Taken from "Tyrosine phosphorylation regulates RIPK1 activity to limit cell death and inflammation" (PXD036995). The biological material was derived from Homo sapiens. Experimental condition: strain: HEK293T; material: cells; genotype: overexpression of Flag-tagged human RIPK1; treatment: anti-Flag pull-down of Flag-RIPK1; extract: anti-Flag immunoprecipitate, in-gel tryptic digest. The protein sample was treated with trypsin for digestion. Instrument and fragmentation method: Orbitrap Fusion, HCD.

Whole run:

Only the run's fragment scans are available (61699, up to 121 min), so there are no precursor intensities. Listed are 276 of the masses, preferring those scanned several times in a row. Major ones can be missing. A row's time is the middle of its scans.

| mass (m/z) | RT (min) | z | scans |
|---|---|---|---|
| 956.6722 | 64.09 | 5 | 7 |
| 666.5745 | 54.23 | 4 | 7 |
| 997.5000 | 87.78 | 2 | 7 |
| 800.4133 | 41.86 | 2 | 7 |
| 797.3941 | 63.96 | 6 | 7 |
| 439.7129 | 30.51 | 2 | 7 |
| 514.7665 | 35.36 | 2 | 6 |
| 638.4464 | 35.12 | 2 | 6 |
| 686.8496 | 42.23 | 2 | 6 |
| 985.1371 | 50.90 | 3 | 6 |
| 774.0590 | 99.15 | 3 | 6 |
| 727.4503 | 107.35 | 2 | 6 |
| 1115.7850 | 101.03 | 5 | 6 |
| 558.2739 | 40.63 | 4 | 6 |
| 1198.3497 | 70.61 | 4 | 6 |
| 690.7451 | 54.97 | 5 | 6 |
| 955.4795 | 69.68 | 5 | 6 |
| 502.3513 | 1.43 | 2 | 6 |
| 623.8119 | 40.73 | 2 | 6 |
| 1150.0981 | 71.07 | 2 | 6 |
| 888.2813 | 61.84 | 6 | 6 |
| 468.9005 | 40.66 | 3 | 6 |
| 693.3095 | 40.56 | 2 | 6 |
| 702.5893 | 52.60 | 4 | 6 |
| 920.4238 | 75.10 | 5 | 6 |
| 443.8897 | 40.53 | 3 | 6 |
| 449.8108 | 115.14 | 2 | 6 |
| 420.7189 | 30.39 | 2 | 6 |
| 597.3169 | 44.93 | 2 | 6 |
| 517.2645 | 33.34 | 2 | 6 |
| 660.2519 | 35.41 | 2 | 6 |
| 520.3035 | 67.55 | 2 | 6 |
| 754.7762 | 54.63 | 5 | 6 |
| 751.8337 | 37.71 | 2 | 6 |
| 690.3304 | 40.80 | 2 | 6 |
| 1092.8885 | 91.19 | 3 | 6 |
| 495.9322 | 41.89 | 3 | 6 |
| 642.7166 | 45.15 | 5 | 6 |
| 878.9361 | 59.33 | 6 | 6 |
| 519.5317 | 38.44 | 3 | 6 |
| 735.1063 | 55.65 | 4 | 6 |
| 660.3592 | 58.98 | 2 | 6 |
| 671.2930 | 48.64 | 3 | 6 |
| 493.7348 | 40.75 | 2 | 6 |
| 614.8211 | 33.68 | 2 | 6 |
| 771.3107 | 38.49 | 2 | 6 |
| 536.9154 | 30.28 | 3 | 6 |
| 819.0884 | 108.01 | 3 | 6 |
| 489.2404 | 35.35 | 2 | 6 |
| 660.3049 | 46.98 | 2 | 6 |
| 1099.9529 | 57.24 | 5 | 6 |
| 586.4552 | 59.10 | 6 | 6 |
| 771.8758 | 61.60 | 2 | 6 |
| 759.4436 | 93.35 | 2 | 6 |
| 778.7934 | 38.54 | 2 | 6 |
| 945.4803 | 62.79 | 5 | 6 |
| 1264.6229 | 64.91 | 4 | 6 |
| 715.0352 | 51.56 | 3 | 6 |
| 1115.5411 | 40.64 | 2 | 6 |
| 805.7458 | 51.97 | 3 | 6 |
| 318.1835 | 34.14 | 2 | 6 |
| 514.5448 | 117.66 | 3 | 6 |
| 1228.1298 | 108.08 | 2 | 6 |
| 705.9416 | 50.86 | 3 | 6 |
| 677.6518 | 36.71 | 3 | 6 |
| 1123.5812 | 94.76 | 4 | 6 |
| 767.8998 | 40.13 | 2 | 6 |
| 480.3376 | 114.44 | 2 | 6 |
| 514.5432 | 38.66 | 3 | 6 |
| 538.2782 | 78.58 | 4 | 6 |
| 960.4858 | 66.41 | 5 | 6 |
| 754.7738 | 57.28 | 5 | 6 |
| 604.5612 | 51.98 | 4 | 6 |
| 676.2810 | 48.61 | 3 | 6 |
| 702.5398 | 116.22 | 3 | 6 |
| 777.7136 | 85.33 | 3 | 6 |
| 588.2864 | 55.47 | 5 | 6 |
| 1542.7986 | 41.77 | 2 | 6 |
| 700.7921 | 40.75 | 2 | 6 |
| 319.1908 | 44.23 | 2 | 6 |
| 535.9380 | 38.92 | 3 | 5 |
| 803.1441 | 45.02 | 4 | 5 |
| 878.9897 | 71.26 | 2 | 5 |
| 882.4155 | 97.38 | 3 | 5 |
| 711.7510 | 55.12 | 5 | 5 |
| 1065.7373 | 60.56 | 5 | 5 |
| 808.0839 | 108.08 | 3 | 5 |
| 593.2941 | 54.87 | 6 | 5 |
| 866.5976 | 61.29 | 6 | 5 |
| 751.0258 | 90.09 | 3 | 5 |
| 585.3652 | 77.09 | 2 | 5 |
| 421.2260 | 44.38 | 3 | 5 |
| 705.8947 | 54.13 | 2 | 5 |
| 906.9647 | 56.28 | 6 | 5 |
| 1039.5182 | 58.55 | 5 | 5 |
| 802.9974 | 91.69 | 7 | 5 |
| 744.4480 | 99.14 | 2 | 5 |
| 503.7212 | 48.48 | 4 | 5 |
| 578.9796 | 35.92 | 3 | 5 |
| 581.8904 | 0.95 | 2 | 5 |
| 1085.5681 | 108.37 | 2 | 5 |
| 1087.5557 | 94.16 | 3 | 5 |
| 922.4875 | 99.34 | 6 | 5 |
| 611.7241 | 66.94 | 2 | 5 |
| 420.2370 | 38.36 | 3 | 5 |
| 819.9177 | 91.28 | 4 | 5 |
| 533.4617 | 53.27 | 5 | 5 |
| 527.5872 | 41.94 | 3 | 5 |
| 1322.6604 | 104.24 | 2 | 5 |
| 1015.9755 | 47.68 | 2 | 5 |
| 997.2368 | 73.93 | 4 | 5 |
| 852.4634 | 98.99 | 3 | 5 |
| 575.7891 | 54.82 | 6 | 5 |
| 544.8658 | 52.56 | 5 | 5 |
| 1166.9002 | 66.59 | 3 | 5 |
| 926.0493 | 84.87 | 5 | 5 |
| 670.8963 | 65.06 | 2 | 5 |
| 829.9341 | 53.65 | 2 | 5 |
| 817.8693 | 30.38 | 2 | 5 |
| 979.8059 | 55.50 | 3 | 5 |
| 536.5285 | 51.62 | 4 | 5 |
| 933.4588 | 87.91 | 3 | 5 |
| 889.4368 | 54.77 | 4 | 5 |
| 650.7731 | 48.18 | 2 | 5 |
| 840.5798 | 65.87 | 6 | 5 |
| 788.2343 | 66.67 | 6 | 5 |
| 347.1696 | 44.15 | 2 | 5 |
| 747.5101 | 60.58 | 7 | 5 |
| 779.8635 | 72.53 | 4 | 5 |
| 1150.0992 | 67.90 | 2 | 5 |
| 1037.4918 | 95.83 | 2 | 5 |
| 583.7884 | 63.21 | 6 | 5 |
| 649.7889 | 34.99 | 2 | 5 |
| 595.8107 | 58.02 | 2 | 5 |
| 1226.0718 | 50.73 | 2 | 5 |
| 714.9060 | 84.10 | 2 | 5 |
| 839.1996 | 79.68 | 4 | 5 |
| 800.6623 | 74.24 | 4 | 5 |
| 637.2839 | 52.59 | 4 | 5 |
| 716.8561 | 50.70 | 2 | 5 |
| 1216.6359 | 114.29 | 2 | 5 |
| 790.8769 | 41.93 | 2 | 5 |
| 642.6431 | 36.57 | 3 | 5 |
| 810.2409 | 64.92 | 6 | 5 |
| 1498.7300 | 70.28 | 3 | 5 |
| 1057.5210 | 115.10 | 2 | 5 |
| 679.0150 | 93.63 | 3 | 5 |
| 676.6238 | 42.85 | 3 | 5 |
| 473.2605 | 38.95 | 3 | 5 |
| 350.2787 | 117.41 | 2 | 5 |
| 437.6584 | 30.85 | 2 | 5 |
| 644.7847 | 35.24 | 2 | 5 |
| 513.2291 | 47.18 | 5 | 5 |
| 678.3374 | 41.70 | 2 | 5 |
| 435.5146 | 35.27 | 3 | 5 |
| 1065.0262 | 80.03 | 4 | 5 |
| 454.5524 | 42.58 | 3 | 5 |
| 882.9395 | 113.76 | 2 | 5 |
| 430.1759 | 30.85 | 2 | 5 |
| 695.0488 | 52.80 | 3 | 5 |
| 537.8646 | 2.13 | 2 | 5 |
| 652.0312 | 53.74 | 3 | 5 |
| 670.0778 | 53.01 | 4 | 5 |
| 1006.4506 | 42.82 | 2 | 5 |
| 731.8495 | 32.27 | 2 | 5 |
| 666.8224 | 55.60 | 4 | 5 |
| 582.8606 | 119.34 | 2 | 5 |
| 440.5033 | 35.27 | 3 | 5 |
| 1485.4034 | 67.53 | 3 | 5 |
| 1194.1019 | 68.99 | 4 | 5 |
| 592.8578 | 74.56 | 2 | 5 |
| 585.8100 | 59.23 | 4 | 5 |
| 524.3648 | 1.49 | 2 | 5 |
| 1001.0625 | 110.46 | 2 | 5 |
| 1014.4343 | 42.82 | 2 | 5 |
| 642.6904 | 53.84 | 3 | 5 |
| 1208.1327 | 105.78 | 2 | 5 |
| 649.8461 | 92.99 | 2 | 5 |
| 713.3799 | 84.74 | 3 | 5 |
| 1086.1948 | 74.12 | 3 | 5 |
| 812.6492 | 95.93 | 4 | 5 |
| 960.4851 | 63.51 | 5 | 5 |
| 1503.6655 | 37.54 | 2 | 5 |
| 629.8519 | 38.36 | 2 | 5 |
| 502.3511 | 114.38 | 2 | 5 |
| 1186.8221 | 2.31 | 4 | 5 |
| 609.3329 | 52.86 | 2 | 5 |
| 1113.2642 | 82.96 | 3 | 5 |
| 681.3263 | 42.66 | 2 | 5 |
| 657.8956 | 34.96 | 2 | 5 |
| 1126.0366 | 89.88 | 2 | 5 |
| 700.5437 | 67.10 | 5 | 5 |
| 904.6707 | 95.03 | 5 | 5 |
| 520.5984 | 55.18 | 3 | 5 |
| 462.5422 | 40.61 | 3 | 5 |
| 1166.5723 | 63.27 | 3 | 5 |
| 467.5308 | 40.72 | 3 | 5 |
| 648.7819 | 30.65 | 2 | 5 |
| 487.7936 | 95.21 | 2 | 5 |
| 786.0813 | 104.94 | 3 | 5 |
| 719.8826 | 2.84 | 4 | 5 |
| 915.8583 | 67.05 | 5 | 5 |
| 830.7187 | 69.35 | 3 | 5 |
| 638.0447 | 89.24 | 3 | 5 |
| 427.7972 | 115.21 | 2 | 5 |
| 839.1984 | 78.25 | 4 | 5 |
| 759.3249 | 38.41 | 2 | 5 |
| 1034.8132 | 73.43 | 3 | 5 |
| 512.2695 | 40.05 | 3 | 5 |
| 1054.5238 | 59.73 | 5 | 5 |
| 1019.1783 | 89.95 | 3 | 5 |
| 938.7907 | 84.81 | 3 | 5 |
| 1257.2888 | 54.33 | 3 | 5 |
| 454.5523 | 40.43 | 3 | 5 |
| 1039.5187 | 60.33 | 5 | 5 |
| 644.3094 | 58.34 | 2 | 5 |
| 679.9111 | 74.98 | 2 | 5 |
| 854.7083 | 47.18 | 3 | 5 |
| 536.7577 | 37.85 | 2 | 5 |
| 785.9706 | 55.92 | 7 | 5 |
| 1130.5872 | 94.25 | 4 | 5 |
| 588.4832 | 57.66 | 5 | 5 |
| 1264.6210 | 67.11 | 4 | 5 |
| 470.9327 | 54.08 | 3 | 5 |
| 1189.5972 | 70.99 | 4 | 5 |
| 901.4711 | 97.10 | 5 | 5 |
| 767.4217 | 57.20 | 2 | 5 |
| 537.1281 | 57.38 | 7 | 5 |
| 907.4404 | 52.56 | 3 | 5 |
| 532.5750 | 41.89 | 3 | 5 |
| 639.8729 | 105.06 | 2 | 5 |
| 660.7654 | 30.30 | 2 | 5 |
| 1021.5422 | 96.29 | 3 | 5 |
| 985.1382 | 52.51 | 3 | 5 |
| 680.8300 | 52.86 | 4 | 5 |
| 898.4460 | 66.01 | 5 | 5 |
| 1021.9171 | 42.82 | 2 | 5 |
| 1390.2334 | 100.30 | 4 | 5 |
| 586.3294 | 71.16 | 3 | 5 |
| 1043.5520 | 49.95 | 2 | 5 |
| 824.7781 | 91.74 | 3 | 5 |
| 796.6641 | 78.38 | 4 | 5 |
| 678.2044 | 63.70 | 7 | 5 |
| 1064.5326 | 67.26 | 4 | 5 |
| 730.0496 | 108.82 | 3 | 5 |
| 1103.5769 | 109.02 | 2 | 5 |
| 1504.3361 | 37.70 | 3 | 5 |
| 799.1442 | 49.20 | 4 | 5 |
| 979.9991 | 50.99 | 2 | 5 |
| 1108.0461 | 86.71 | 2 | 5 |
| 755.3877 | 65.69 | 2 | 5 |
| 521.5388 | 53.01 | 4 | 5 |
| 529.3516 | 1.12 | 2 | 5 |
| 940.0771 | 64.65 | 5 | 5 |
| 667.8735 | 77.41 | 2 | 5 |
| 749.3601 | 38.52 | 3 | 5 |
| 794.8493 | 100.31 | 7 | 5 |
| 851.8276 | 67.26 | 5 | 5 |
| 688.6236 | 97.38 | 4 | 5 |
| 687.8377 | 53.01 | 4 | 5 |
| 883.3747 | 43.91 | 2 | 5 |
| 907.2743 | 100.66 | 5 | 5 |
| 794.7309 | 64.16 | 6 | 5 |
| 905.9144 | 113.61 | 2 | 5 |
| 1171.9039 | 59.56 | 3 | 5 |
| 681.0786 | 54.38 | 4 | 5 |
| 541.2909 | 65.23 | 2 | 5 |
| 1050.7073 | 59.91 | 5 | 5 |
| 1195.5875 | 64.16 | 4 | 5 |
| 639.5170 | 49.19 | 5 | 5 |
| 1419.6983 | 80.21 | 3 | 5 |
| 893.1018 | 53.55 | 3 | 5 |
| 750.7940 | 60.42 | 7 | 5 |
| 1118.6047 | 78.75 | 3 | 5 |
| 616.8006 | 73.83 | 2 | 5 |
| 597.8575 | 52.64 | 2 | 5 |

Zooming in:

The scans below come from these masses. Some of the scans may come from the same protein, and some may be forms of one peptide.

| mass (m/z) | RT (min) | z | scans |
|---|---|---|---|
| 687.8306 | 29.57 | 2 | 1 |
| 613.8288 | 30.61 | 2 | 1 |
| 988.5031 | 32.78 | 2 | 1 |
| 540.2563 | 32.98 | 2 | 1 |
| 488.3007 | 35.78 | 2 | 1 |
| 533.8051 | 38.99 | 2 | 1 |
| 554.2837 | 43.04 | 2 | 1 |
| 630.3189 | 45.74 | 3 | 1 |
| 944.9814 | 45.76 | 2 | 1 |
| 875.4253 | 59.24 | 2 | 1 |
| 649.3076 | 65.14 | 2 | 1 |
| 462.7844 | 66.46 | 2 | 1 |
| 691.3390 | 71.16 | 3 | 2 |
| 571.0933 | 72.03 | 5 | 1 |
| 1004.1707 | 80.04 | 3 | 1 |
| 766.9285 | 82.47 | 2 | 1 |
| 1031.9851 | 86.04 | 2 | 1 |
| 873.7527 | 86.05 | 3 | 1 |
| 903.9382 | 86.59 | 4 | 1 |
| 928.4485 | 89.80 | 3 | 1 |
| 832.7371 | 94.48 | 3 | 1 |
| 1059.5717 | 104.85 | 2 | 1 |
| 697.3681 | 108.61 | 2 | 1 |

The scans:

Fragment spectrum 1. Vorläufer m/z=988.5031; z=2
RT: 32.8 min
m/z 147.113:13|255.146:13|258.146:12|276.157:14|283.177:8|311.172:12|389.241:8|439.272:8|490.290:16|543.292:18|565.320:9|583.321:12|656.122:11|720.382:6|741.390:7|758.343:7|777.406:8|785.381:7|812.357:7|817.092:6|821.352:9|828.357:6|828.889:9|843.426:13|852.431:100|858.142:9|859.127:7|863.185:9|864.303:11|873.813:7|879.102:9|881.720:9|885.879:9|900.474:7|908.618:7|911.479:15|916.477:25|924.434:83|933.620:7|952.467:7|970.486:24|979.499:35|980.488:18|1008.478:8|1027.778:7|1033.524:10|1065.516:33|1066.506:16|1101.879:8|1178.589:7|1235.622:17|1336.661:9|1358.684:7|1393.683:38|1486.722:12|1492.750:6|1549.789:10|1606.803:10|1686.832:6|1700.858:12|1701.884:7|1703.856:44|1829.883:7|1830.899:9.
Annotation:
y1 +K: 147.113
y2 +E: 276.157
y3 +L: 389.241
y4 +T: 490.290
y6 +TE: 720.382
y7 +G: 777.406
y10 +GSS: 1008.478
y11 +G: 1065.516
y12 +L: 1178.589
y13 +G: 1235.622
y14 +T: 1336.661
y15 +G: 1393.683
y16 +V: 1492.750
y17 +G: 1549.789
y18 +G: 1606.803
y19 +P: 1703.856
y19++: 852.431
y20++ +K: 916.477
b7: 583.321
b9 +GT: 741.390
b18: 1486.722
b20 +TL: 1700.858
b21 +E: 1829.883
y2-H2O: 258.146
y19-NH3: 1686.832
y19-H2O++: 843.426
b3-H2O: 255.146
b7-H2O: 565.320
b19-H2O++: 785.381
p-H2O++: 979.499
int(KPG): 283.177
int(PGGV): 311.172
b21 13C: 1830.899
Best match: GSKPGGVGTGLGGSSGTETLEK
Chance of being right: 99%
From: OTU domain-containing protein 7B (OTUD7B, Q6GQQ9)

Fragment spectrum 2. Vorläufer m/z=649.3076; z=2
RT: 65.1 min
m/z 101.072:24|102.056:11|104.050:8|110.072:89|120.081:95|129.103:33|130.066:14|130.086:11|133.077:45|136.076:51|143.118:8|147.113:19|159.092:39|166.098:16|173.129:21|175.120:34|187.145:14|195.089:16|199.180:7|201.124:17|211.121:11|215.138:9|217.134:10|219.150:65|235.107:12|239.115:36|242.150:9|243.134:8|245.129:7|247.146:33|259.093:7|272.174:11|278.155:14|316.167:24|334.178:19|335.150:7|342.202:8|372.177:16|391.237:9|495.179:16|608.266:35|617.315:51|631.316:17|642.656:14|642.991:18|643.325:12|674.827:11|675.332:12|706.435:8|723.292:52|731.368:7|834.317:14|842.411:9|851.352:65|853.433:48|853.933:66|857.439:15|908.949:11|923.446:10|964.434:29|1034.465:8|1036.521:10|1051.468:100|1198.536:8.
Annotation:
y1 +R: 175.120
y2 +C(+57.02): 335.150
y3 +C(+57.02): 495.179
y4 +L: 608.266
y5 +D: 723.292
y6 +Q: 851.352
y7 +L: 964.434
y8 +S: 1051.468
y9 +F: 1198.536
b2 +VF: 247.146
b3 +S: 334.178
y6-NH3: 834.317
b3-H2O: 316.167
a2: 219.150
Imm-Q: 101.072
Imm-F: 120.081
Best match: VFSLQDLC(+57.02)C(+57.02)R
Chance of being right: 99%
From: Ras-related protein Rab-40C (RAB40C, Q96S21)

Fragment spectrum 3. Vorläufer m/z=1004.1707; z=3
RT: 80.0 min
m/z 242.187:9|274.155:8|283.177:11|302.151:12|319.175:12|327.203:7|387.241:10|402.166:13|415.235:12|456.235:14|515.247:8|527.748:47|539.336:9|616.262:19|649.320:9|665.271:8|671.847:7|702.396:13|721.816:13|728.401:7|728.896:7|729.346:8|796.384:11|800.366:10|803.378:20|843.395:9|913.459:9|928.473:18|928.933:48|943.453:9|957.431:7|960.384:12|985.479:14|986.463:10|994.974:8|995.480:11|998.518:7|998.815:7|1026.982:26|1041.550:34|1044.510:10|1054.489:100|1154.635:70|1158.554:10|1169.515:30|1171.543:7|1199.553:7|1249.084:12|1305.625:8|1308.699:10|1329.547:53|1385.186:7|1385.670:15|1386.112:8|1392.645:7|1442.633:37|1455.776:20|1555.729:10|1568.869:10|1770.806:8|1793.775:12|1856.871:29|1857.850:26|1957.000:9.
Annotation:
y3 +SGR: 319.175
y4 +H: 456.235
y5 +C(+57.02): 616.262
y6 +L: 729.346
y7 +N: 843.395
y8 +N: 957.431
y9 +P: 1054.489
y9++: 527.748
y10 +D: 1169.515
y11 +C(+57.02): 1329.547
y11++: 665.271
y12 +L: 1442.633
y12++: 721.816
y13 +I: 1555.729
y16 +PGF: 1856.871
y16++: 928.933
y17++ +L: 985.479
b2 +LK: 242.187
b8: 928.473
b9 +I: 1041.550
b10 +L: 1154.635
b12 +PG: 1308.699
b13 +F: 1455.776
b13++: 728.401
b14 +I: 1568.869
b17 +LC(+57.02)D: 1957.000
y3-NH3: 302.151
int(LPGF): 415.235
Best match: LKGIEEEEILPGFILC(+57.02)DPNNLC(+57.02)HSGR
Chance of being right: 99%
From: Eukaryotic peptide chain release factor GTP-binding subunit ERF3A (GSPT1, P15170)

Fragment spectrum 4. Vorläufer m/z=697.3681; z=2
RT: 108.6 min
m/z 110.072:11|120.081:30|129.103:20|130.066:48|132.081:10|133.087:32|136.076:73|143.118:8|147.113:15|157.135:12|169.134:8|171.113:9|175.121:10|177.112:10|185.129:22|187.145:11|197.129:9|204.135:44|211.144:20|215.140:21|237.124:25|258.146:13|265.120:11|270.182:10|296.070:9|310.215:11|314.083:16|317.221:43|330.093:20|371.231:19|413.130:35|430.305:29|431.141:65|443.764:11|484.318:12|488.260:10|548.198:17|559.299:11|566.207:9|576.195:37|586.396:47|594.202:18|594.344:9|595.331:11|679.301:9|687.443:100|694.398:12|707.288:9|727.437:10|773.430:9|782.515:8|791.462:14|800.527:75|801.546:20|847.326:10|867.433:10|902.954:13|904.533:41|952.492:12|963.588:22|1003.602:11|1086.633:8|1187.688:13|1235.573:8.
Annotation:
y1 +K: 147.113
y2 +G: 204.135
y3 +L: 317.221
y4 +I: 430.305
y6 +GV: 586.396
y7 +T: 687.443
y8 +L: 800.527
y9 +Y: 963.588
b2 +C(+39.99)W: 330.093
b3 +T: 431.141
b4 +Y: 594.202
b5 +L: 707.288
y1-H2O: 129.103
y8-H2O: 782.515
b3-H2O: 413.130
b4-H2O: 576.195
a4: 566.207
int(LG-CO): 143.118
int(LG): 171.113
int(LT-CO): 187.145
int(LT-H2O): 197.129
int(LT): 215.140
int(TY-CO): 237.124
int(TGV): 258.146
int(TY): 265.120
int(GVI): 270.182
int(LTGV): 371.231
Imm-Y: 136.076
Best match: C(+39.99)WTYLTGVILGK
Chance of being right: 75%
From: Histone deacetylase 8 (HDAC8, Q9BY41), if the peptide is right

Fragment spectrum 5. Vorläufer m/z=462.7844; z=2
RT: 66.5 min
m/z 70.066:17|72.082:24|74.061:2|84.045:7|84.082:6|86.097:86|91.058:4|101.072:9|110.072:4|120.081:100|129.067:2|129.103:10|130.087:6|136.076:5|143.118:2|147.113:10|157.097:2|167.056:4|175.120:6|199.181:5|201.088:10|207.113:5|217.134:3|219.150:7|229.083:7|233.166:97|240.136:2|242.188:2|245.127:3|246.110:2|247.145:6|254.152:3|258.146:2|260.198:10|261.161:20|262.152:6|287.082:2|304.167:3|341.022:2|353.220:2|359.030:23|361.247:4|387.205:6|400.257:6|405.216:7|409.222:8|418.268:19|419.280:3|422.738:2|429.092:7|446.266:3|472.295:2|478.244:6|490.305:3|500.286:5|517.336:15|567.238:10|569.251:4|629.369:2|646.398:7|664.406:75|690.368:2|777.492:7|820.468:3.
Annotation:
y1 +K: 147.113
y2 +L: 260.198
y3 +T: 361.247
y4 +G: 418.268
y5 +V: 517.336
y6 +F: 664.406
y7 +I: 777.492
b2 +FI: 261.161
y1-H2O: 129.103
y1-NH3: 130.087
y2-H2O: 242.188
y4-H2O: 400.257
y6-H2O: 646.398
a2: 233.166
int(VG): 157.097
int(FV-CO): 219.150
int(VGT-H2O): 240.136
int(FV): 247.145
int(VGT): 258.146
int(FVG): 304.167
int(FVGT): 405.216
Imm-V: 72.082
Imm-T: 74.061
Imm-K-NH3: 84.082
Imm-L/I: 86.097
Imm-F: 120.081
Best match: FIFVGTLK
Chance of being right: 99%
From: OTU domain-containing protein 7B (OTUD7B, Q6GQQ9)

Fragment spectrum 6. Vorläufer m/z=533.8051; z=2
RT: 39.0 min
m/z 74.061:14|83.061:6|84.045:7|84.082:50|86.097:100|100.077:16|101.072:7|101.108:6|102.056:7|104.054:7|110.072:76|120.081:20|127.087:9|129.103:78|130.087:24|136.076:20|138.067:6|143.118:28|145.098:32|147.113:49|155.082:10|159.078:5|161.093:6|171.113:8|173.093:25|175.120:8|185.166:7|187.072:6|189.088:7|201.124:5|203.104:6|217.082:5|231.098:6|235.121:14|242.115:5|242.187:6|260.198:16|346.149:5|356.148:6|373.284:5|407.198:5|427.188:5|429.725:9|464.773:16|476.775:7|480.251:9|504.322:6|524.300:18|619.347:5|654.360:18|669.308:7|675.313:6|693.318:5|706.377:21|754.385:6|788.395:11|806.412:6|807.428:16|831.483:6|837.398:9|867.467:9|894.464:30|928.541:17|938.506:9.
Annotation:
y1 +K: 147.113
y3 +ME: 407.198
y6 +YAL: 754.385
y7 +L: 867.467
y8 +A: 938.506
y1-H2O: 129.103
y1-NH3: 130.087
a1: 101.108
Imm-E-H2O: 84.045
Imm-K-NH3: 84.082
Imm-L/I: 86.097
Imm-E: 102.056
Imm-M: 104.054
Imm-Y: 136.076
Best match: KALYALMEK
Chance of being right: 75%
Competing matches: KALYAMEIK 15%; HPEELSLLK with an M+1 precursor 5%
From: OTU domain-containing protein 7B (OTUD7B, Q6GQQ9), if the peptide is right
Likely interfering peptide: ATSTSDMLLK, charge 2, m/z 533.78; its peaks: b2 173.093, y2 260.198, y3 373.284, y4 504.322, y5 619.347, y7 807.428, y8 894.464

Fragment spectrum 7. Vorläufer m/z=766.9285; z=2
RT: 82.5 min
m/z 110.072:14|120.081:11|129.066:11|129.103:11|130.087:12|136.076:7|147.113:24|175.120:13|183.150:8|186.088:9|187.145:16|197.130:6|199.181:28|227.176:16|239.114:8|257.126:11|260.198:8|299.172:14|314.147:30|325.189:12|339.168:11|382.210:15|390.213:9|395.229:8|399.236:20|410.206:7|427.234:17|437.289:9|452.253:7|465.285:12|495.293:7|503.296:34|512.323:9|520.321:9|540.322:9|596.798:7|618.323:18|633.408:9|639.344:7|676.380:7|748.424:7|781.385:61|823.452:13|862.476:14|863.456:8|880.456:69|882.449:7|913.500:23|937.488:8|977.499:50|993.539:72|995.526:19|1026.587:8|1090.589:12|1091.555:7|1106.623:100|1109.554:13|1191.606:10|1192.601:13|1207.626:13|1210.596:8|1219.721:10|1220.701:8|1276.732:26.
Annotation:
y1 +R: 175.120
y3 +TN: 390.213
y4 +I: 503.296
y5 +D: 618.323
y6 +Y: 781.385
y7 +V: 880.456
y8 +L: 993.539
y9 +L: 1106.623
y10 +I: 1219.721
y11 +G: 1276.732
b2 +GA: 129.066
b3 +Q: 257.126
b4 +G: 314.147
b5 +I: 427.234
b6 +L: 540.322
b3-H2O: 239.114
b5-NH3: 410.206
a5: 399.236
a6: 512.323
int(QG): 186.088
int(QGI): 299.172
Imm-Y: 136.076
Best match: GAQGILLVYDITNR
Chance of being right: 99%
From: Ras-related protein Rab-40C (RAB40C, Q96S21)
Likely interfering peptide: IITHPNFNGNTLDNDIM(+15.99)LIK, charge 3, m/z 767.07; its peaks: y1 147.113, b2 227.176, y2 260.198, b4 465.285, y4 520.321, b6 676.380, b7 823.452, y7 862.476, b8 937.488, y8 977.499, y9 1090.589

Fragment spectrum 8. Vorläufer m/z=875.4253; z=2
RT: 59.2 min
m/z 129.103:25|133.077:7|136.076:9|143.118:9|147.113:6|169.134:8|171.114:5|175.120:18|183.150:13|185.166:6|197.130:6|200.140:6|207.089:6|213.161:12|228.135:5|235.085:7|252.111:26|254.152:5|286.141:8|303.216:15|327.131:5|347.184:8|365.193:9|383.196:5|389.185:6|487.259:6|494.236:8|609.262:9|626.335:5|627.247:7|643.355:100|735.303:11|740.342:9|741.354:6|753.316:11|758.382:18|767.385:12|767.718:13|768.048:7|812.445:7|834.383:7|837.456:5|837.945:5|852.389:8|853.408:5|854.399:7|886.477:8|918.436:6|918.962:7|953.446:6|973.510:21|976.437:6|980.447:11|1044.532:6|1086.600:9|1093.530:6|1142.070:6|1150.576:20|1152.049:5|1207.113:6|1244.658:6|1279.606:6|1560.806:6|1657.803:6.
Annotation: no ion series assigned
Best match: no confident match

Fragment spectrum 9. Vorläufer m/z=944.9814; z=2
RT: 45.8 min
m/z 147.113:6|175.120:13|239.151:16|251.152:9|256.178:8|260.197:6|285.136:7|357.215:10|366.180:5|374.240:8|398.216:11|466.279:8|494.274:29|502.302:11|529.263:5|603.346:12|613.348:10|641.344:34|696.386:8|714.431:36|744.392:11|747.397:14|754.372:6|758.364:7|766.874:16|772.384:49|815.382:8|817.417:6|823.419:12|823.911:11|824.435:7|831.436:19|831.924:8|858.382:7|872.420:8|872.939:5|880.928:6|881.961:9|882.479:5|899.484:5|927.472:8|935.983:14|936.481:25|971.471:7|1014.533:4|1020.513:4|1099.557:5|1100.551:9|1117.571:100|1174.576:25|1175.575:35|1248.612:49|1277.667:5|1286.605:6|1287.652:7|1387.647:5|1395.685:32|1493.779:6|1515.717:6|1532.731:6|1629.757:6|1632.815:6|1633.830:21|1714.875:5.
Annotation:
y1 +K: 147.113
y2 +I: 260.197
y3 +N: 374.240
y5 +GA: 502.302
y6 +T: 603.346
y10: 1020.513
y11 +P: 1117.571
y12 +M: 1248.612
y13 +F: 1395.685
y14 +H: 1532.731
y14++: 766.874
y15++ +I: 823.419
y16++ +D: 880.928
b3 +KDI: 357.215
b4 +H: 494.274
b5 +F: 641.344
b6 +M: 772.384
b11: 1286.605
b12 +T: 1387.647
b14 +GA: 1515.717
b14++: 758.364
b15 +N: 1629.757
b15++: 815.382
y11-H2O: 1099.557
y11-NH3: 1100.551
y16-NH3++: 872.420
b6-H2O: 754.372
a4: 466.279
a5: 613.348
a6: 744.392
p-H2O++: 935.983
int(IH): 251.152
int(HF): 285.136
int(DIH): 366.180
int(IHFM): 529.263
p-H2O++ 13C: 936.481
Best match: KDIHFMPC(+57.02)SGLTGANIK
Chance of being right: 50%
Competing matches: KDIHFMPC(+57.02)SGLTGANLK 50%
From: Eukaryotic peptide chain release factor GTP-binding subunit ERF3A (GSPT1, P15170) (or a close relative)
Likely interfering peptide: VRPC(+57.02)VVYGGADIGQQIR, charge 2, m/z 944.50; its peaks: y1 175.120, b2 256.178, y6 714.431, y10 1014.533, b11 1174.576, b12 1287.652, y15 1632.815

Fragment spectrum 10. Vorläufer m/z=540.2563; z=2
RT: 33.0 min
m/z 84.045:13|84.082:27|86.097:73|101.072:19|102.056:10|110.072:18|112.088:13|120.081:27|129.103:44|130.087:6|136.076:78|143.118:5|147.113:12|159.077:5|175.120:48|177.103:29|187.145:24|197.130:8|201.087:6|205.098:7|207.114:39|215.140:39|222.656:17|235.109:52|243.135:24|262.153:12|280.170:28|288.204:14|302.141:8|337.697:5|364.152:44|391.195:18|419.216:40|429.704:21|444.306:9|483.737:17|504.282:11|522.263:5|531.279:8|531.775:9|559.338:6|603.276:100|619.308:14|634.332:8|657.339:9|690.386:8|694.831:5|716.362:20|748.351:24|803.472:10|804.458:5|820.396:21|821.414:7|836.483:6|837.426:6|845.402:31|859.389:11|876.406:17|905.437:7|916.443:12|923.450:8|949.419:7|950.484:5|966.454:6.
Annotation:
y1 +R: 175.120
y2 +S: 262.153
y3 +E: 391.195
y5 +PD: 603.276
y5++: 302.141
y6 +I: 716.362
y7 +E: 845.402
y8 +A: 916.443
b2 +YA: 235.109
b3 +E: 364.152
a2: 207.114
int(AE): 201.087
int(EI-CO): 215.140
int(EI): 243.135
Imm-E-H2O: 84.045
Imm-L/I: 86.097
Imm-E: 102.056
Imm-R-NH3: 112.088
Imm-Y: 136.076
Best match: YAEIPDESR
Chance of being right: 99%
From: Dedicator of cytokinesis protein 11 (DOCK11, Q5JSL3)

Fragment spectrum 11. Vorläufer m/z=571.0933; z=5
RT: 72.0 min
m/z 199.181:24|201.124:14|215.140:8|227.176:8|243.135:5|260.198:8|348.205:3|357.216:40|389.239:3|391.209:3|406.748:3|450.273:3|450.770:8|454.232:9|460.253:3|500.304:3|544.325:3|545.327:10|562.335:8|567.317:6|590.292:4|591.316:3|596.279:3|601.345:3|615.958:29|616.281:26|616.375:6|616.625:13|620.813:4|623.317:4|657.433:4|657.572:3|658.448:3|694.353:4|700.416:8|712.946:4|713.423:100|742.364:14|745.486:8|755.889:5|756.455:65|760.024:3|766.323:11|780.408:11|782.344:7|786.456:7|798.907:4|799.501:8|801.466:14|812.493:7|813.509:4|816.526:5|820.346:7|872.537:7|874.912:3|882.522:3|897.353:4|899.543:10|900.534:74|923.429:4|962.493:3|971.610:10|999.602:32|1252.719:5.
Annotation:
y5: 590.292
y7 +DD: 820.346
y10++ +WGK: 596.279
y13++ +GWE: 782.344
y15++ +GK: 874.912
y16++ +P: 923.429
y16+++: 615.958
y20+++: 760.024
b2 +LL: 227.176
a2: 199.181
Best match: LLPLHFAVDPGKGWEWGKDDSDNVR
Chance of being right: 90%
From: OTU domain-containing protein 7B (OTUD7B, Q6GQQ9)
Likely interfering peptide: RM(+15.99)FEGEMASLTAILK, charge 3, m/z 571.63; its peaks: y2 260.198, y6 658.448, y7 745.486, b6 766.323, y8 816.526

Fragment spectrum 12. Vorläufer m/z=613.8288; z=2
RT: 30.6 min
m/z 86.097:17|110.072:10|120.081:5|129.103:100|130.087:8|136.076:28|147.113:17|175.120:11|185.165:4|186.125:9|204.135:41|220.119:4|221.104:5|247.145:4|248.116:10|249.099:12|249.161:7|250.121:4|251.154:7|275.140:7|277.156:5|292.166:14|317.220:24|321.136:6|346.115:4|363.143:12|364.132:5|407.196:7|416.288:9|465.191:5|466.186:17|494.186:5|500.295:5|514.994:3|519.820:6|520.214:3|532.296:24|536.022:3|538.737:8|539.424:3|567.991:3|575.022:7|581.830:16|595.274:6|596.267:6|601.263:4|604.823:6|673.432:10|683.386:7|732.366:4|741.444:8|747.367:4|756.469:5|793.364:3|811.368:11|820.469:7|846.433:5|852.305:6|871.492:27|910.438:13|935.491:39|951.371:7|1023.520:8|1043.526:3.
Annotation:
y1 +K: 147.113
y2 +G: 204.135
y3 +L: 317.220
y4 +V: 416.288
y7 +GTV: 673.432
y8 +M(+15.99): 820.469
y9 +D: 935.491
y10++ +K: 532.296
b2 +YK: 292.166
b3 +D: 407.196
b7: 811.368
b8 +V: 910.438
b9 +L: 1023.520
y1-H2O: 129.103
y1-NH3: 130.087
y2-H2O: 186.125
y8-CH4SO: 756.469
y9-CH4SO: 871.492
y10-CH4SO++: 500.295
b2-NH3: 275.140
b7-CH4SO: 747.367
b7-H2O: 793.364
p-CH4SO++: 581.830
p-H2O++: 604.823
Imm-L/I: 86.097
Imm-Y: 136.076
Best match: YKDM(+15.99)GTVVLGK
Chance of being right: 99%
From: Eukaryotic peptide chain release factor GTP-binding subunit ERF3A (GSPT1, P15170) (or a close relative)

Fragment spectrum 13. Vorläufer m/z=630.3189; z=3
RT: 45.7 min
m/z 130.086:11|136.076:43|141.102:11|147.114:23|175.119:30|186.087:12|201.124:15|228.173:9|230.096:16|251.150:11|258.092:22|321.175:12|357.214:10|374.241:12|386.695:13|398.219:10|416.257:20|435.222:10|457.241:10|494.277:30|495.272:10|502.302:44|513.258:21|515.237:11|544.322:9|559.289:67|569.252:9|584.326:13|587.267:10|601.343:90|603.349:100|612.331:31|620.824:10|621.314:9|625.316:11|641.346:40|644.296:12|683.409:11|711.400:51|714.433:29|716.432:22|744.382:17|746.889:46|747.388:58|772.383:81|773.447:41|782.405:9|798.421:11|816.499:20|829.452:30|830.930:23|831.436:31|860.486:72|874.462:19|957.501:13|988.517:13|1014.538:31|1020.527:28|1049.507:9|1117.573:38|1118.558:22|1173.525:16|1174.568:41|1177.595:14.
Annotation:
y1 +K: 147.114
y3 +NI: 374.241
y5 +GA: 502.302
y6 +T: 603.349
y7 +L: 716.432
y8 +G: 773.447
y9 +S: 860.486
y10 +C(+57.02): 1020.527
y11 +P: 1117.573
y11++: 559.289
b3 +KDI: 357.214
b4 +H: 494.277
b5 +F: 641.346
b5++: 321.175
b6 +M: 772.383
b6++: 386.695
b7++ +P: 435.222
b8++ +C(+57.02): 515.237
b10 +SG: 1173.525
b10++: 587.267
y1-NH3: 130.086
int(AN): 186.087
int(PC(+57.02)-CO): 230.096
int(IH): 251.150
int(PC(+57.02)): 258.092
int(IHF): 398.219
Best match: KDIHFMPC(+57.02)SGLTGANIK
Chance of being right: 50%
Competing matches: KDIHFMPC(+57.02)SGLTGANLK 50%
From: Eukaryotic peptide chain release factor GTP-binding subunit ERF3A (GSPT1, P15170) (or a close relative)

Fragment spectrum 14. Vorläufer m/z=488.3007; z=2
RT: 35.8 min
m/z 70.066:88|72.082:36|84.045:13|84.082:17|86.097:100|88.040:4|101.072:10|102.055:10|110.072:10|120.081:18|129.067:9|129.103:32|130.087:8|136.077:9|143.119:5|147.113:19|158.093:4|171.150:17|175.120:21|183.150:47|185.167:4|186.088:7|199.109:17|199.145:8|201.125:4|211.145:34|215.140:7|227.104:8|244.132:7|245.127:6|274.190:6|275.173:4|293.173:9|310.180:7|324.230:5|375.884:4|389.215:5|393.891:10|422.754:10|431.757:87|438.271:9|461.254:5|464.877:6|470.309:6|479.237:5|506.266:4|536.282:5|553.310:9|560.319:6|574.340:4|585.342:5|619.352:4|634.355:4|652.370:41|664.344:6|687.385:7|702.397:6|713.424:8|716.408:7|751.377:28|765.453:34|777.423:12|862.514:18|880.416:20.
Annotation:
y1 +K: 147.113
y2 +Y: 310.180
y3 +K: 438.271
y5 +VD: 652.370
y6 +I: 765.453
y7 +P: 862.514
y7++: 431.757
b2 +LP: 211.145
b3 +I: 324.230
y1-H2O: 129.103
y1-NH3: 130.087
y5-H2O: 634.355
y7-H2O++: 422.754
a2: 183.150
int(DK): 244.132
int(VDKY): 506.266
Imm-P: 70.066
Imm-V: 72.082
Imm-K-NH3: 84.082
Imm-L/I: 86.097
Imm-D: 88.040
Imm-Y: 136.077
Best match: LPIVDKYK
Chance of being right: 99%
From: Eukaryotic peptide chain release factor GTP-binding subunit ERF3A (GSPT1, P15170) (or a close relative)

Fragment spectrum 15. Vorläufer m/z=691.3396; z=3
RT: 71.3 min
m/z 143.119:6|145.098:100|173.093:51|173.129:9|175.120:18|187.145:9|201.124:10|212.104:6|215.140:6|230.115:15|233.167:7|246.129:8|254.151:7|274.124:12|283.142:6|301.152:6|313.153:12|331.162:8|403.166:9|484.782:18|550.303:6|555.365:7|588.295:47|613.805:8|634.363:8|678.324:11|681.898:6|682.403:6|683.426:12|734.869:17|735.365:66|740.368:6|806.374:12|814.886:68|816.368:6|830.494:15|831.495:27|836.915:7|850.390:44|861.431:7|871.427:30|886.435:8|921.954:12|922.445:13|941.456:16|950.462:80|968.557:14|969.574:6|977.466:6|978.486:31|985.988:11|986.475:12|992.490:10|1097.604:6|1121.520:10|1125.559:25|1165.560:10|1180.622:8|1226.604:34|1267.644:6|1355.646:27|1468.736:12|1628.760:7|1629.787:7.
Annotation:
y1 +R: 175.120
y5: 588.295
y6 +F: 735.365
y7 +D: 850.390
y8 +K: 978.486
y9 +F: 1125.559
y10 +T: 1226.604
y10++: 613.805
y11 +E: 1355.646
y11++: 678.324
y12 +L: 1468.736
y12++: 734.869
y13 +C(+57.02): 1628.760
y13++: 814.886
y14++ +I: 871.427
y15++ +T: 921.954
y16++ +G: 950.462
y17++ +A: 985.988
b2 +TA: 173.093
b3 +G: 230.115
b4 +T: 331.162
y13-NH3++: 806.374
y16-H2O++: 941.456
y17-NH3++: 977.466
b3-H2O: 212.104
b4-H2O: 313.153
a2: 145.098
int(TI-CO): 187.145
int(TI): 215.140
int(IC(+57.02)-CO): 246.129
int(IC(+57.02)): 274.124
int(C(+57.02)LE): 403.166
Best match: TAGTIC(+57.02)LETFKDFPQMGR
Chance of being right: 99%
From: Eukaryotic peptide chain release factor GTP-binding subunit ERF3A (GSPT1, P15170) (or a close relative)

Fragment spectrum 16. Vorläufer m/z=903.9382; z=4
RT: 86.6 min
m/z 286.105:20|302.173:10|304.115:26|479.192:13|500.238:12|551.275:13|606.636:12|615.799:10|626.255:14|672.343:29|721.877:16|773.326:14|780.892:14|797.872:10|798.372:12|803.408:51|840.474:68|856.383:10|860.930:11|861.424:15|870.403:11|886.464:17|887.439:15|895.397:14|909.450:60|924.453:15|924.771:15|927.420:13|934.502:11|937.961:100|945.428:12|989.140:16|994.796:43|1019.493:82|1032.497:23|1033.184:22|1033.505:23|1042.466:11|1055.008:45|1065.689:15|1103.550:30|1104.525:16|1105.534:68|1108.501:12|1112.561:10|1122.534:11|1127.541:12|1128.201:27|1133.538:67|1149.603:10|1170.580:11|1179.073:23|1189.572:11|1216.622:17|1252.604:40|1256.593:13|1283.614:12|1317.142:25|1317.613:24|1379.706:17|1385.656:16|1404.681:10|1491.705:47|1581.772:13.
Annotation:
y9++: 551.275
y10++ +E: 615.799
y11++ +L: 672.343
y12++ +V: 721.877
y13++ +Y: 803.408
y14++ +D: 860.930
y15++ +P: 909.450
y15+++: 606.636
y16++ +G: 937.961
y17++ +Y: 1019.493
y18++ +A: 1055.008
y19++ +T: 1105.534
y20++ +F: 1179.073
y21++ +F: 1252.604
y22++ +E: 1317.142
y23++ +H: 1385.656
y25++ +PD: 1491.705
y25+++: 994.796
y26+++ +I: 1032.497
y28+++ +SE: 1104.525
y29+++ +S: 1133.538
b3 +TLS: 302.173
b11: 1256.593
y7-NH3: 870.403
b5-H2O: 500.238
int(SSE-H2O): 286.105
int(SSE): 304.115
int(PDHE): 479.192
int(PDHEF): 626.255
int(PDHEFF): 773.326
y14++ 13C: 861.424
Best match: TLSSEIPDHEFFTAYGPDYVLEITPSC(+57.02)RPDR
Chance of being right: 99%
From: Histone deacetylase 8 (HDAC8, Q9BY41)

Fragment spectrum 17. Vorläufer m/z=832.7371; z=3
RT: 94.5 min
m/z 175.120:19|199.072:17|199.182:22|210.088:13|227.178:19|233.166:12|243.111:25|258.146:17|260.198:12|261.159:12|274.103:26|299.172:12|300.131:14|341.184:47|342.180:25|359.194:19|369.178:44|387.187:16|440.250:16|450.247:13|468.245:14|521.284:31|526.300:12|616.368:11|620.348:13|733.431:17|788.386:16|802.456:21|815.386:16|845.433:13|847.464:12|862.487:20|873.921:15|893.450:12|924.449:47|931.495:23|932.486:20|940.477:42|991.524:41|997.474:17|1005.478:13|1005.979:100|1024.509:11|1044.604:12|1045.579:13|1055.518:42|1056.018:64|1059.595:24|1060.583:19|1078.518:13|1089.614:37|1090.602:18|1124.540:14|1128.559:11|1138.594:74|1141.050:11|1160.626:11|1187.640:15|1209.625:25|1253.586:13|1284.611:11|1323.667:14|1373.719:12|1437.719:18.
Annotation:
y2 +IK: 260.198
y5 +NEL: 616.368
y6 +W: 802.456
y7 +E: 931.495
y8 +K: 1059.595
y9 +Q: 1187.640
y10 +W: 1373.719
y13++ +EDE: 873.921
y14++ +T: 924.449
y15++ +Y: 1005.979
y16++ +V: 1055.518
b3 +ESG: 274.103
b4 +L: 387.187
y8-H2O++: 521.284
y15-NH3++: 997.474
b2-H2O: 199.072
b4-H2O: 369.178
b5-H2O: 468.245
a4: 359.194
int(SGL): 258.146
y16++ 13C: 1056.018
Best match: ESGLVYTEDEWQKEWNELIK
Chance of being right: 99%
From: OTU domain-containing protein 7B (OTUD7B, Q6GQQ9)
Likely interfering peptide: LLNNAFEELVAFQR, charge 2, m/z 832.45; its peaks: y1 175.120, b2 227.178, y3 450.247, b5 526.300, y8 991.524, y9 1138.594, y10 1209.625, y11 1323.667, y12 1437.719

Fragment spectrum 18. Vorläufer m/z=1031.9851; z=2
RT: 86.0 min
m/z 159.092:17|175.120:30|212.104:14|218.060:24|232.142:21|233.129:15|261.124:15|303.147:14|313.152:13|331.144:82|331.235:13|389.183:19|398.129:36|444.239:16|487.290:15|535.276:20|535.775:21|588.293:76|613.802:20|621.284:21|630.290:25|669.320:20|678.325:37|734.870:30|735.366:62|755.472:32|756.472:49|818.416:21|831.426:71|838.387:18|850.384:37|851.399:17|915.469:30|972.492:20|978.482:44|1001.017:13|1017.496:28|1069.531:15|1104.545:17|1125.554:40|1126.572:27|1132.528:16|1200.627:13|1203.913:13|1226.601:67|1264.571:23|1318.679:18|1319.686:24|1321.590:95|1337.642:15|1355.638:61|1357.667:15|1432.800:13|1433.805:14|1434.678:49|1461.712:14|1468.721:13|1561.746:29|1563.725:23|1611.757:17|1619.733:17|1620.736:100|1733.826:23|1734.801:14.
Relative to scan 15, this peptide measures about 9.04 Da lighter. Shared peaks include scan 15's y8, y9, y10, y10++, y11, y11++, y12 and y12++. Moved by the same mass: that scan's y13 to 1619.733.
Annotation:
y1 +R: 175.120
y2 +G: 232.142
y5 +PQM: 588.293
y6 +F: 735.366
y7 +D: 850.384
y8 +K: 978.482
y9 +F: 1125.554
y10 +T: 1226.601
y10++: 613.802
y11 +E: 1355.638
y11++: 678.325
y12 +L: 1468.721
y12++: 734.870
y13 +C(+47.98): 1619.733
b5: 444.239
y11-H2O: 1337.642
y11-H2O++: 669.320
b3-H2O: 212.104
b4-H2O: 313.152
Best match: TAGTIC(+47.98)LETFKDFPQMGR
Chance of being right: 90%
From: Eukaryotic peptide chain release factor GTP-binding subunit ERF3A (GSPT1, P15170) (or a close relative)

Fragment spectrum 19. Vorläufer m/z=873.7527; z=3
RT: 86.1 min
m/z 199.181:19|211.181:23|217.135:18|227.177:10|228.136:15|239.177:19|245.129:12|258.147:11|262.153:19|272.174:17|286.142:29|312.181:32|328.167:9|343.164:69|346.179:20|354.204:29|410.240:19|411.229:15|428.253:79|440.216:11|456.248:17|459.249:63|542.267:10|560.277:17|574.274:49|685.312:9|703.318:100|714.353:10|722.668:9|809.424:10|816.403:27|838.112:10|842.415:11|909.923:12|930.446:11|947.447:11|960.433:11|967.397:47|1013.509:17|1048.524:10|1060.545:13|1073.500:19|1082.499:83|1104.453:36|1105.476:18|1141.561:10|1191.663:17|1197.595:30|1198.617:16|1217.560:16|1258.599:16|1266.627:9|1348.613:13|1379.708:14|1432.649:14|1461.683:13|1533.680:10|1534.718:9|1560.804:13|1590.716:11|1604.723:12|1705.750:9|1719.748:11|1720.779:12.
Annotation:
y2 +HR: 312.181
y3 +F: 459.249
y4 +D: 574.274
y5 +E: 703.318
y6 +I: 816.403
y7 +C(+47.98): 967.397
y8 +H: 1104.453
y9 +I: 1217.560
y11 +SQ: 1432.649
y12 +T: 1533.680
y13 +A: 1604.723
y14 +D: 1719.748
y15++ +V: 909.923
y16++ +T: 960.433
y18++ +PF: 1082.499
b3 +GLD: 286.142
b4 +G: 343.164
b5 +I: 456.248
y5-H2O: 685.312
y18-H2O++: 1073.500
a3: 258.147
a5: 428.253
int(PF-CO): 217.135
int(PF): 245.129
int(PFT-H2O): 328.167
int(PFT): 346.179
int(PFTVD): 560.277
Best match: GLDGIPFTVDATSQIHC(+47.98)IEDFHR
Chance of being right: 90%
From: Thyroid receptor-interacting protein 6 (TRIP6, Q15654)

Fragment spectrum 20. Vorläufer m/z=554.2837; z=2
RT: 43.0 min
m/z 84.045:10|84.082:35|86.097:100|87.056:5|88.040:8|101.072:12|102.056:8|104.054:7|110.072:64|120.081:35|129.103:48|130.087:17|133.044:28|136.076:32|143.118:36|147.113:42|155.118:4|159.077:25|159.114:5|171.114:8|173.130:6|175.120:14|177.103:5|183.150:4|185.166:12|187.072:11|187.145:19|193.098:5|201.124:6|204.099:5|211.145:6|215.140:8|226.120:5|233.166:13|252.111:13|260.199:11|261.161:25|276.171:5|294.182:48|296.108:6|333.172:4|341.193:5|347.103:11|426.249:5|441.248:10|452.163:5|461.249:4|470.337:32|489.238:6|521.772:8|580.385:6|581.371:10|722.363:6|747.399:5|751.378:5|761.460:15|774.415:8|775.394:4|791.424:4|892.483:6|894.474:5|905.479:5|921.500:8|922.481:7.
Annotation:
y1 +K: 147.113
y2 +I: 260.199
y4 +PI: 470.337
y6 +YQ: 761.460
y7 +C(+57.02): 921.500
y7++: 461.249
b2 +DA: 187.072
b3 +C(+57.02): 347.103
y1-H2O: 129.103
y1-NH3: 130.087
y5-NH3: 581.371
a1: 88.040
a2: 159.077
int(C(+57.02)YQ): 452.163
Imm-Q-NH3: 84.045
Imm-K-NH3: 84.082
Imm-L/I: 86.097
Imm-Q: 101.072
Imm-C(cam): 133.044
Imm-Y: 136.076
Best match: DAC(+57.02)YQPIIK
Chance of being right: 98%
From: Carnosine N-methyltransferase (CARNMT1, Q8N4J0)

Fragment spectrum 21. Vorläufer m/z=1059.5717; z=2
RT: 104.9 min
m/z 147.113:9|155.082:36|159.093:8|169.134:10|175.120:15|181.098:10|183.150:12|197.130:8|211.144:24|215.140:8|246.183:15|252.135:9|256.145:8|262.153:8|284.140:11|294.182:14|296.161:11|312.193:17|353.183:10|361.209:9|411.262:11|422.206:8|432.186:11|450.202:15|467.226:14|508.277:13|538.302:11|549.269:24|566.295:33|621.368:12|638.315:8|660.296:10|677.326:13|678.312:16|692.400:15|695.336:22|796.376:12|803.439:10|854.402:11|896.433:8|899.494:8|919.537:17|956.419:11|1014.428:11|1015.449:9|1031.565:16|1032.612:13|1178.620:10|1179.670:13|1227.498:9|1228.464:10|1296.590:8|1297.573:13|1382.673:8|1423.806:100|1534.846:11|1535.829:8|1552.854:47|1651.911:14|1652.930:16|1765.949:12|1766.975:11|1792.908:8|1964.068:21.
Annotation:
y1 +K: 147.113
y2 +V: 246.183
y3 +D: 361.209
y4 +F: 508.277
y5 +L: 621.368
y6 +A: 692.400
y8 +NL: 919.537
y9 +I: 1032.612
y10 +F: 1179.670
y12 +PF: 1423.806
y13 +E: 1552.854
y14 +V: 1651.911
y15 +N: 1765.949
y17 +PT: 1964.068
b2 +GP: 155.082
b3 +P: 252.135
b4 +T: 353.183
b5 +N: 467.226
b6 +V: 566.295
b7 +E: 695.336
y13-H2O: 1534.846
y13-NH3: 1535.829
b5-NH3: 450.202
b6-NH3: 549.269
b7-H2O: 677.326
b7-NH3: 678.312
a6: 538.302
int(PPT): 296.161
int(PPTNVE): 638.315
Best match: GPPTNVEPFFINLALFDVK
Chance of being right: 99%
From: Dedicator of cytokinesis protein 11 (DOCK11, Q5JSL3)

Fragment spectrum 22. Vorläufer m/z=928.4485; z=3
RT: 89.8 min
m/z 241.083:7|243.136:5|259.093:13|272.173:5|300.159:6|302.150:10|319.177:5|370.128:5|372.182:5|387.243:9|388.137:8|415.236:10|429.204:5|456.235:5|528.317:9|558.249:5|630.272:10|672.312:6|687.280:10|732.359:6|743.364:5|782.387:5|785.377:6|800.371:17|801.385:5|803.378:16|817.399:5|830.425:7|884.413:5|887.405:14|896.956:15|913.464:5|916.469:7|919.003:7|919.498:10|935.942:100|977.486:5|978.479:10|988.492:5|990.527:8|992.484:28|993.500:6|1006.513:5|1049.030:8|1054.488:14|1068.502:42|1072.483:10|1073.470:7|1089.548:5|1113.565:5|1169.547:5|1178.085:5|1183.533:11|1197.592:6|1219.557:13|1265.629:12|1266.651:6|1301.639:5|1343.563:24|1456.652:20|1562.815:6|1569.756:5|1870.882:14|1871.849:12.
Annotation:
y3 +SGR: 319.177
y4 +H: 456.235
y5 +C(+71.04): 630.272
y6 +L: 743.364
y6++: 372.182
y9 +PNN: 1068.502
y10 +D: 1183.533
y11 +C(+57.02): 1343.563
y12 +L: 1456.652
y13 +I: 1569.756
y13++: 785.377
y15++ +GF: 887.405
y16 +P: 1870.882
y16++: 935.942
y17++ +L: 992.484
y18++ +I: 1049.030
y19++ +E: 1113.565
y20++ +E: 1178.085
b3 +GIE: 300.159
b4 +E: 429.204
b5 +E: 558.249
b6 +E: 687.280
b7 +I: 800.371
b8 +L: 913.464
y3-NH3: 302.150
y20-NH3++: 1169.547
int(EE-H2O): 241.083
int(IE): 243.136
int(EE): 259.093
int(EEE-H2O): 370.128
int(EEE): 388.137
int(LPGF): 415.236
Best match: GIEEEEILPGFILC(+57.02)DPNNLC(+71.04)HSGR
Chance of being right: 90%
From: Eukaryotic peptide chain release factor GTP-binding subunit ERF3A (GSPT1, P15170)

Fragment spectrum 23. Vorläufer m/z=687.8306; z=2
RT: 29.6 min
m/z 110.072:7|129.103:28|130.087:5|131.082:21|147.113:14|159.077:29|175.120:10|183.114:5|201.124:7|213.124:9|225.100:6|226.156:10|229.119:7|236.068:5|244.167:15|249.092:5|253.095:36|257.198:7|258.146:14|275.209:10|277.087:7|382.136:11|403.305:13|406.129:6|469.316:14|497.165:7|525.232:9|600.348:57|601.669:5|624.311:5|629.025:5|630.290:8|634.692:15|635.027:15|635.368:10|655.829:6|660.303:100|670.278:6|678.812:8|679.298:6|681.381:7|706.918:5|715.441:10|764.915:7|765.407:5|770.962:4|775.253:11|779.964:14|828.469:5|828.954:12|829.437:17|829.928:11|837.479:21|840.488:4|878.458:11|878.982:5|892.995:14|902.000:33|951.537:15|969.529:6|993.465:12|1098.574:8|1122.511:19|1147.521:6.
Annotation:
y1 +K: 147.113
y2 +P: 244.167
y4 +PK: 469.316
y7 +EEI: 840.488
y8 +E: 969.529
y9 +E: 1098.574
b2 +M(+15.99)E: 277.087
b3 +E: 406.129
y1-H2O: 129.103
y1-NH3: 130.087
y2-H2O: 226.156
b6-H2O: 775.253
a2: 249.092
p-CH4SO++: 655.829
Best match: M(+15.99)EEEEEIPKPK
Chance of being right: 90%
From: Eukaryotic peptide chain release factor GTP-binding subunit ERF3A (GSPT1, P15170)

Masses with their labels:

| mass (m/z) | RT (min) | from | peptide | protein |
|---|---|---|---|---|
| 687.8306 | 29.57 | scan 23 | M(+15.99)EEEEEIPKPK | GSPT1 |
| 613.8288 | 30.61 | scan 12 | YKDM(+15.99)GTVVLGK | GSPT1 (or a close relative) |
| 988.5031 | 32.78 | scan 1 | GSKPGGVGTGLGGSSGTETLEK | OTUD7B |
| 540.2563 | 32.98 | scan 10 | YAEIPDESR | DOCK11 |
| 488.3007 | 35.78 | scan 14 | LPIVDKYK | GSPT1 (or a close relative) |
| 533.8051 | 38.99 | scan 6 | KALYALMEK (uncertain) | OTUD7B, if the peptide is right |
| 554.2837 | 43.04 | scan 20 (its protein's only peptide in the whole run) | DAC(+57.02)YQPIIK | CARNMT1 (rests on one peptide) |
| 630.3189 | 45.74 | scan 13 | KDIHFMPC(+57.02)SGLTGANIK (I or L uncertain) | GSPT1 (or a close relative) |
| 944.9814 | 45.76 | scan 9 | KDIHFMPC(+57.02)SGLTGANIK (I or L uncertain) | GSPT1 (or a close relative) |
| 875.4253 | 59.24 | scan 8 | not assigned | - |
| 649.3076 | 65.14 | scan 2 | VFSLQDLC(+57.02)C(+57.02)R | RAB40C |
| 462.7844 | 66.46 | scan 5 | FIFVGTLK | OTUD7B |
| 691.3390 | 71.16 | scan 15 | TAGTIC(+57.02)LETFKDFPQMGR | GSPT1 (or a close relative) |
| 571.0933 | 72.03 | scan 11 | LLPLHFAVDPGKGWEWGKDDSDNVR | OTUD7B |
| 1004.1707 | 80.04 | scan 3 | LKGIEEEEILPGFILC(+57.02)DPNNLC(+57.02)HSGR | GSPT1 |
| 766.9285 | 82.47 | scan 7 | GAQGILLVYDITNR | RAB40C |
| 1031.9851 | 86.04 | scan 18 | TAGTIC(+47.98)LETFKDFPQMGR | GSPT1 (or a close relative) |
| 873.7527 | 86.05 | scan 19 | GLDGIPFTVDATSQIHC(+47.98)IEDFHR | TRIP6 |
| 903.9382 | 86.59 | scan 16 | TLSSEIPDHEFFTAYGPDYVLEITPSC(+57.02)RPDR | HDAC8 |
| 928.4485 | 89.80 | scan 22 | GIEEEEILPGFILC(+57.02)DPNNLC(+71.04)HSGR | GSPT1 |
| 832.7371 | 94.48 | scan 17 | ESGLVYTEDEWQKEWNELIK | OTUD7B |
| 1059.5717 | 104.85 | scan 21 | GPPTNVEPFFINLALFDVK | DOCK11 |
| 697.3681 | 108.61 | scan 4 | C(+39.99)WTYLTGVILGK (uncertain) | HDAC8, if the peptide is right |

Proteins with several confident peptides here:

- Scans 1, 5, 11 and 17: 4 peptides of OTU domain-containing protein 7B (OTUD7B, Q6GQQ9). These scans cover residues 244-263, 386-410, 529-550 and 609-616 of its 843 residues. Scan 6 may belong here too.
- Scans 2 and 7: 2 peptides of Ras-related protein Rab-40C (RAB40C, Q96S21). These scans cover residues 86-99 and 189-198 of its 281 residues.
- Scans 3, 9, 12, 13, 14, 15, 18, 22 and 23: 7 peptides of Eukaryotic peptide chain release factor GTP-binding subunit ERF3A (GSPT1, P15170). These scans cover residues 51-61, 254-270, 304-320, 366-391 and 459-476 of its 499 residues. 4 of the peptides could also come from a close relative.
- Scans 10 and 21: 2 peptides of Dedicator of cytokinesis protein 11 (DOCK11, Q5JSL3). These scans cover residues 388-406 and 1013-1021 of its 2073 residues.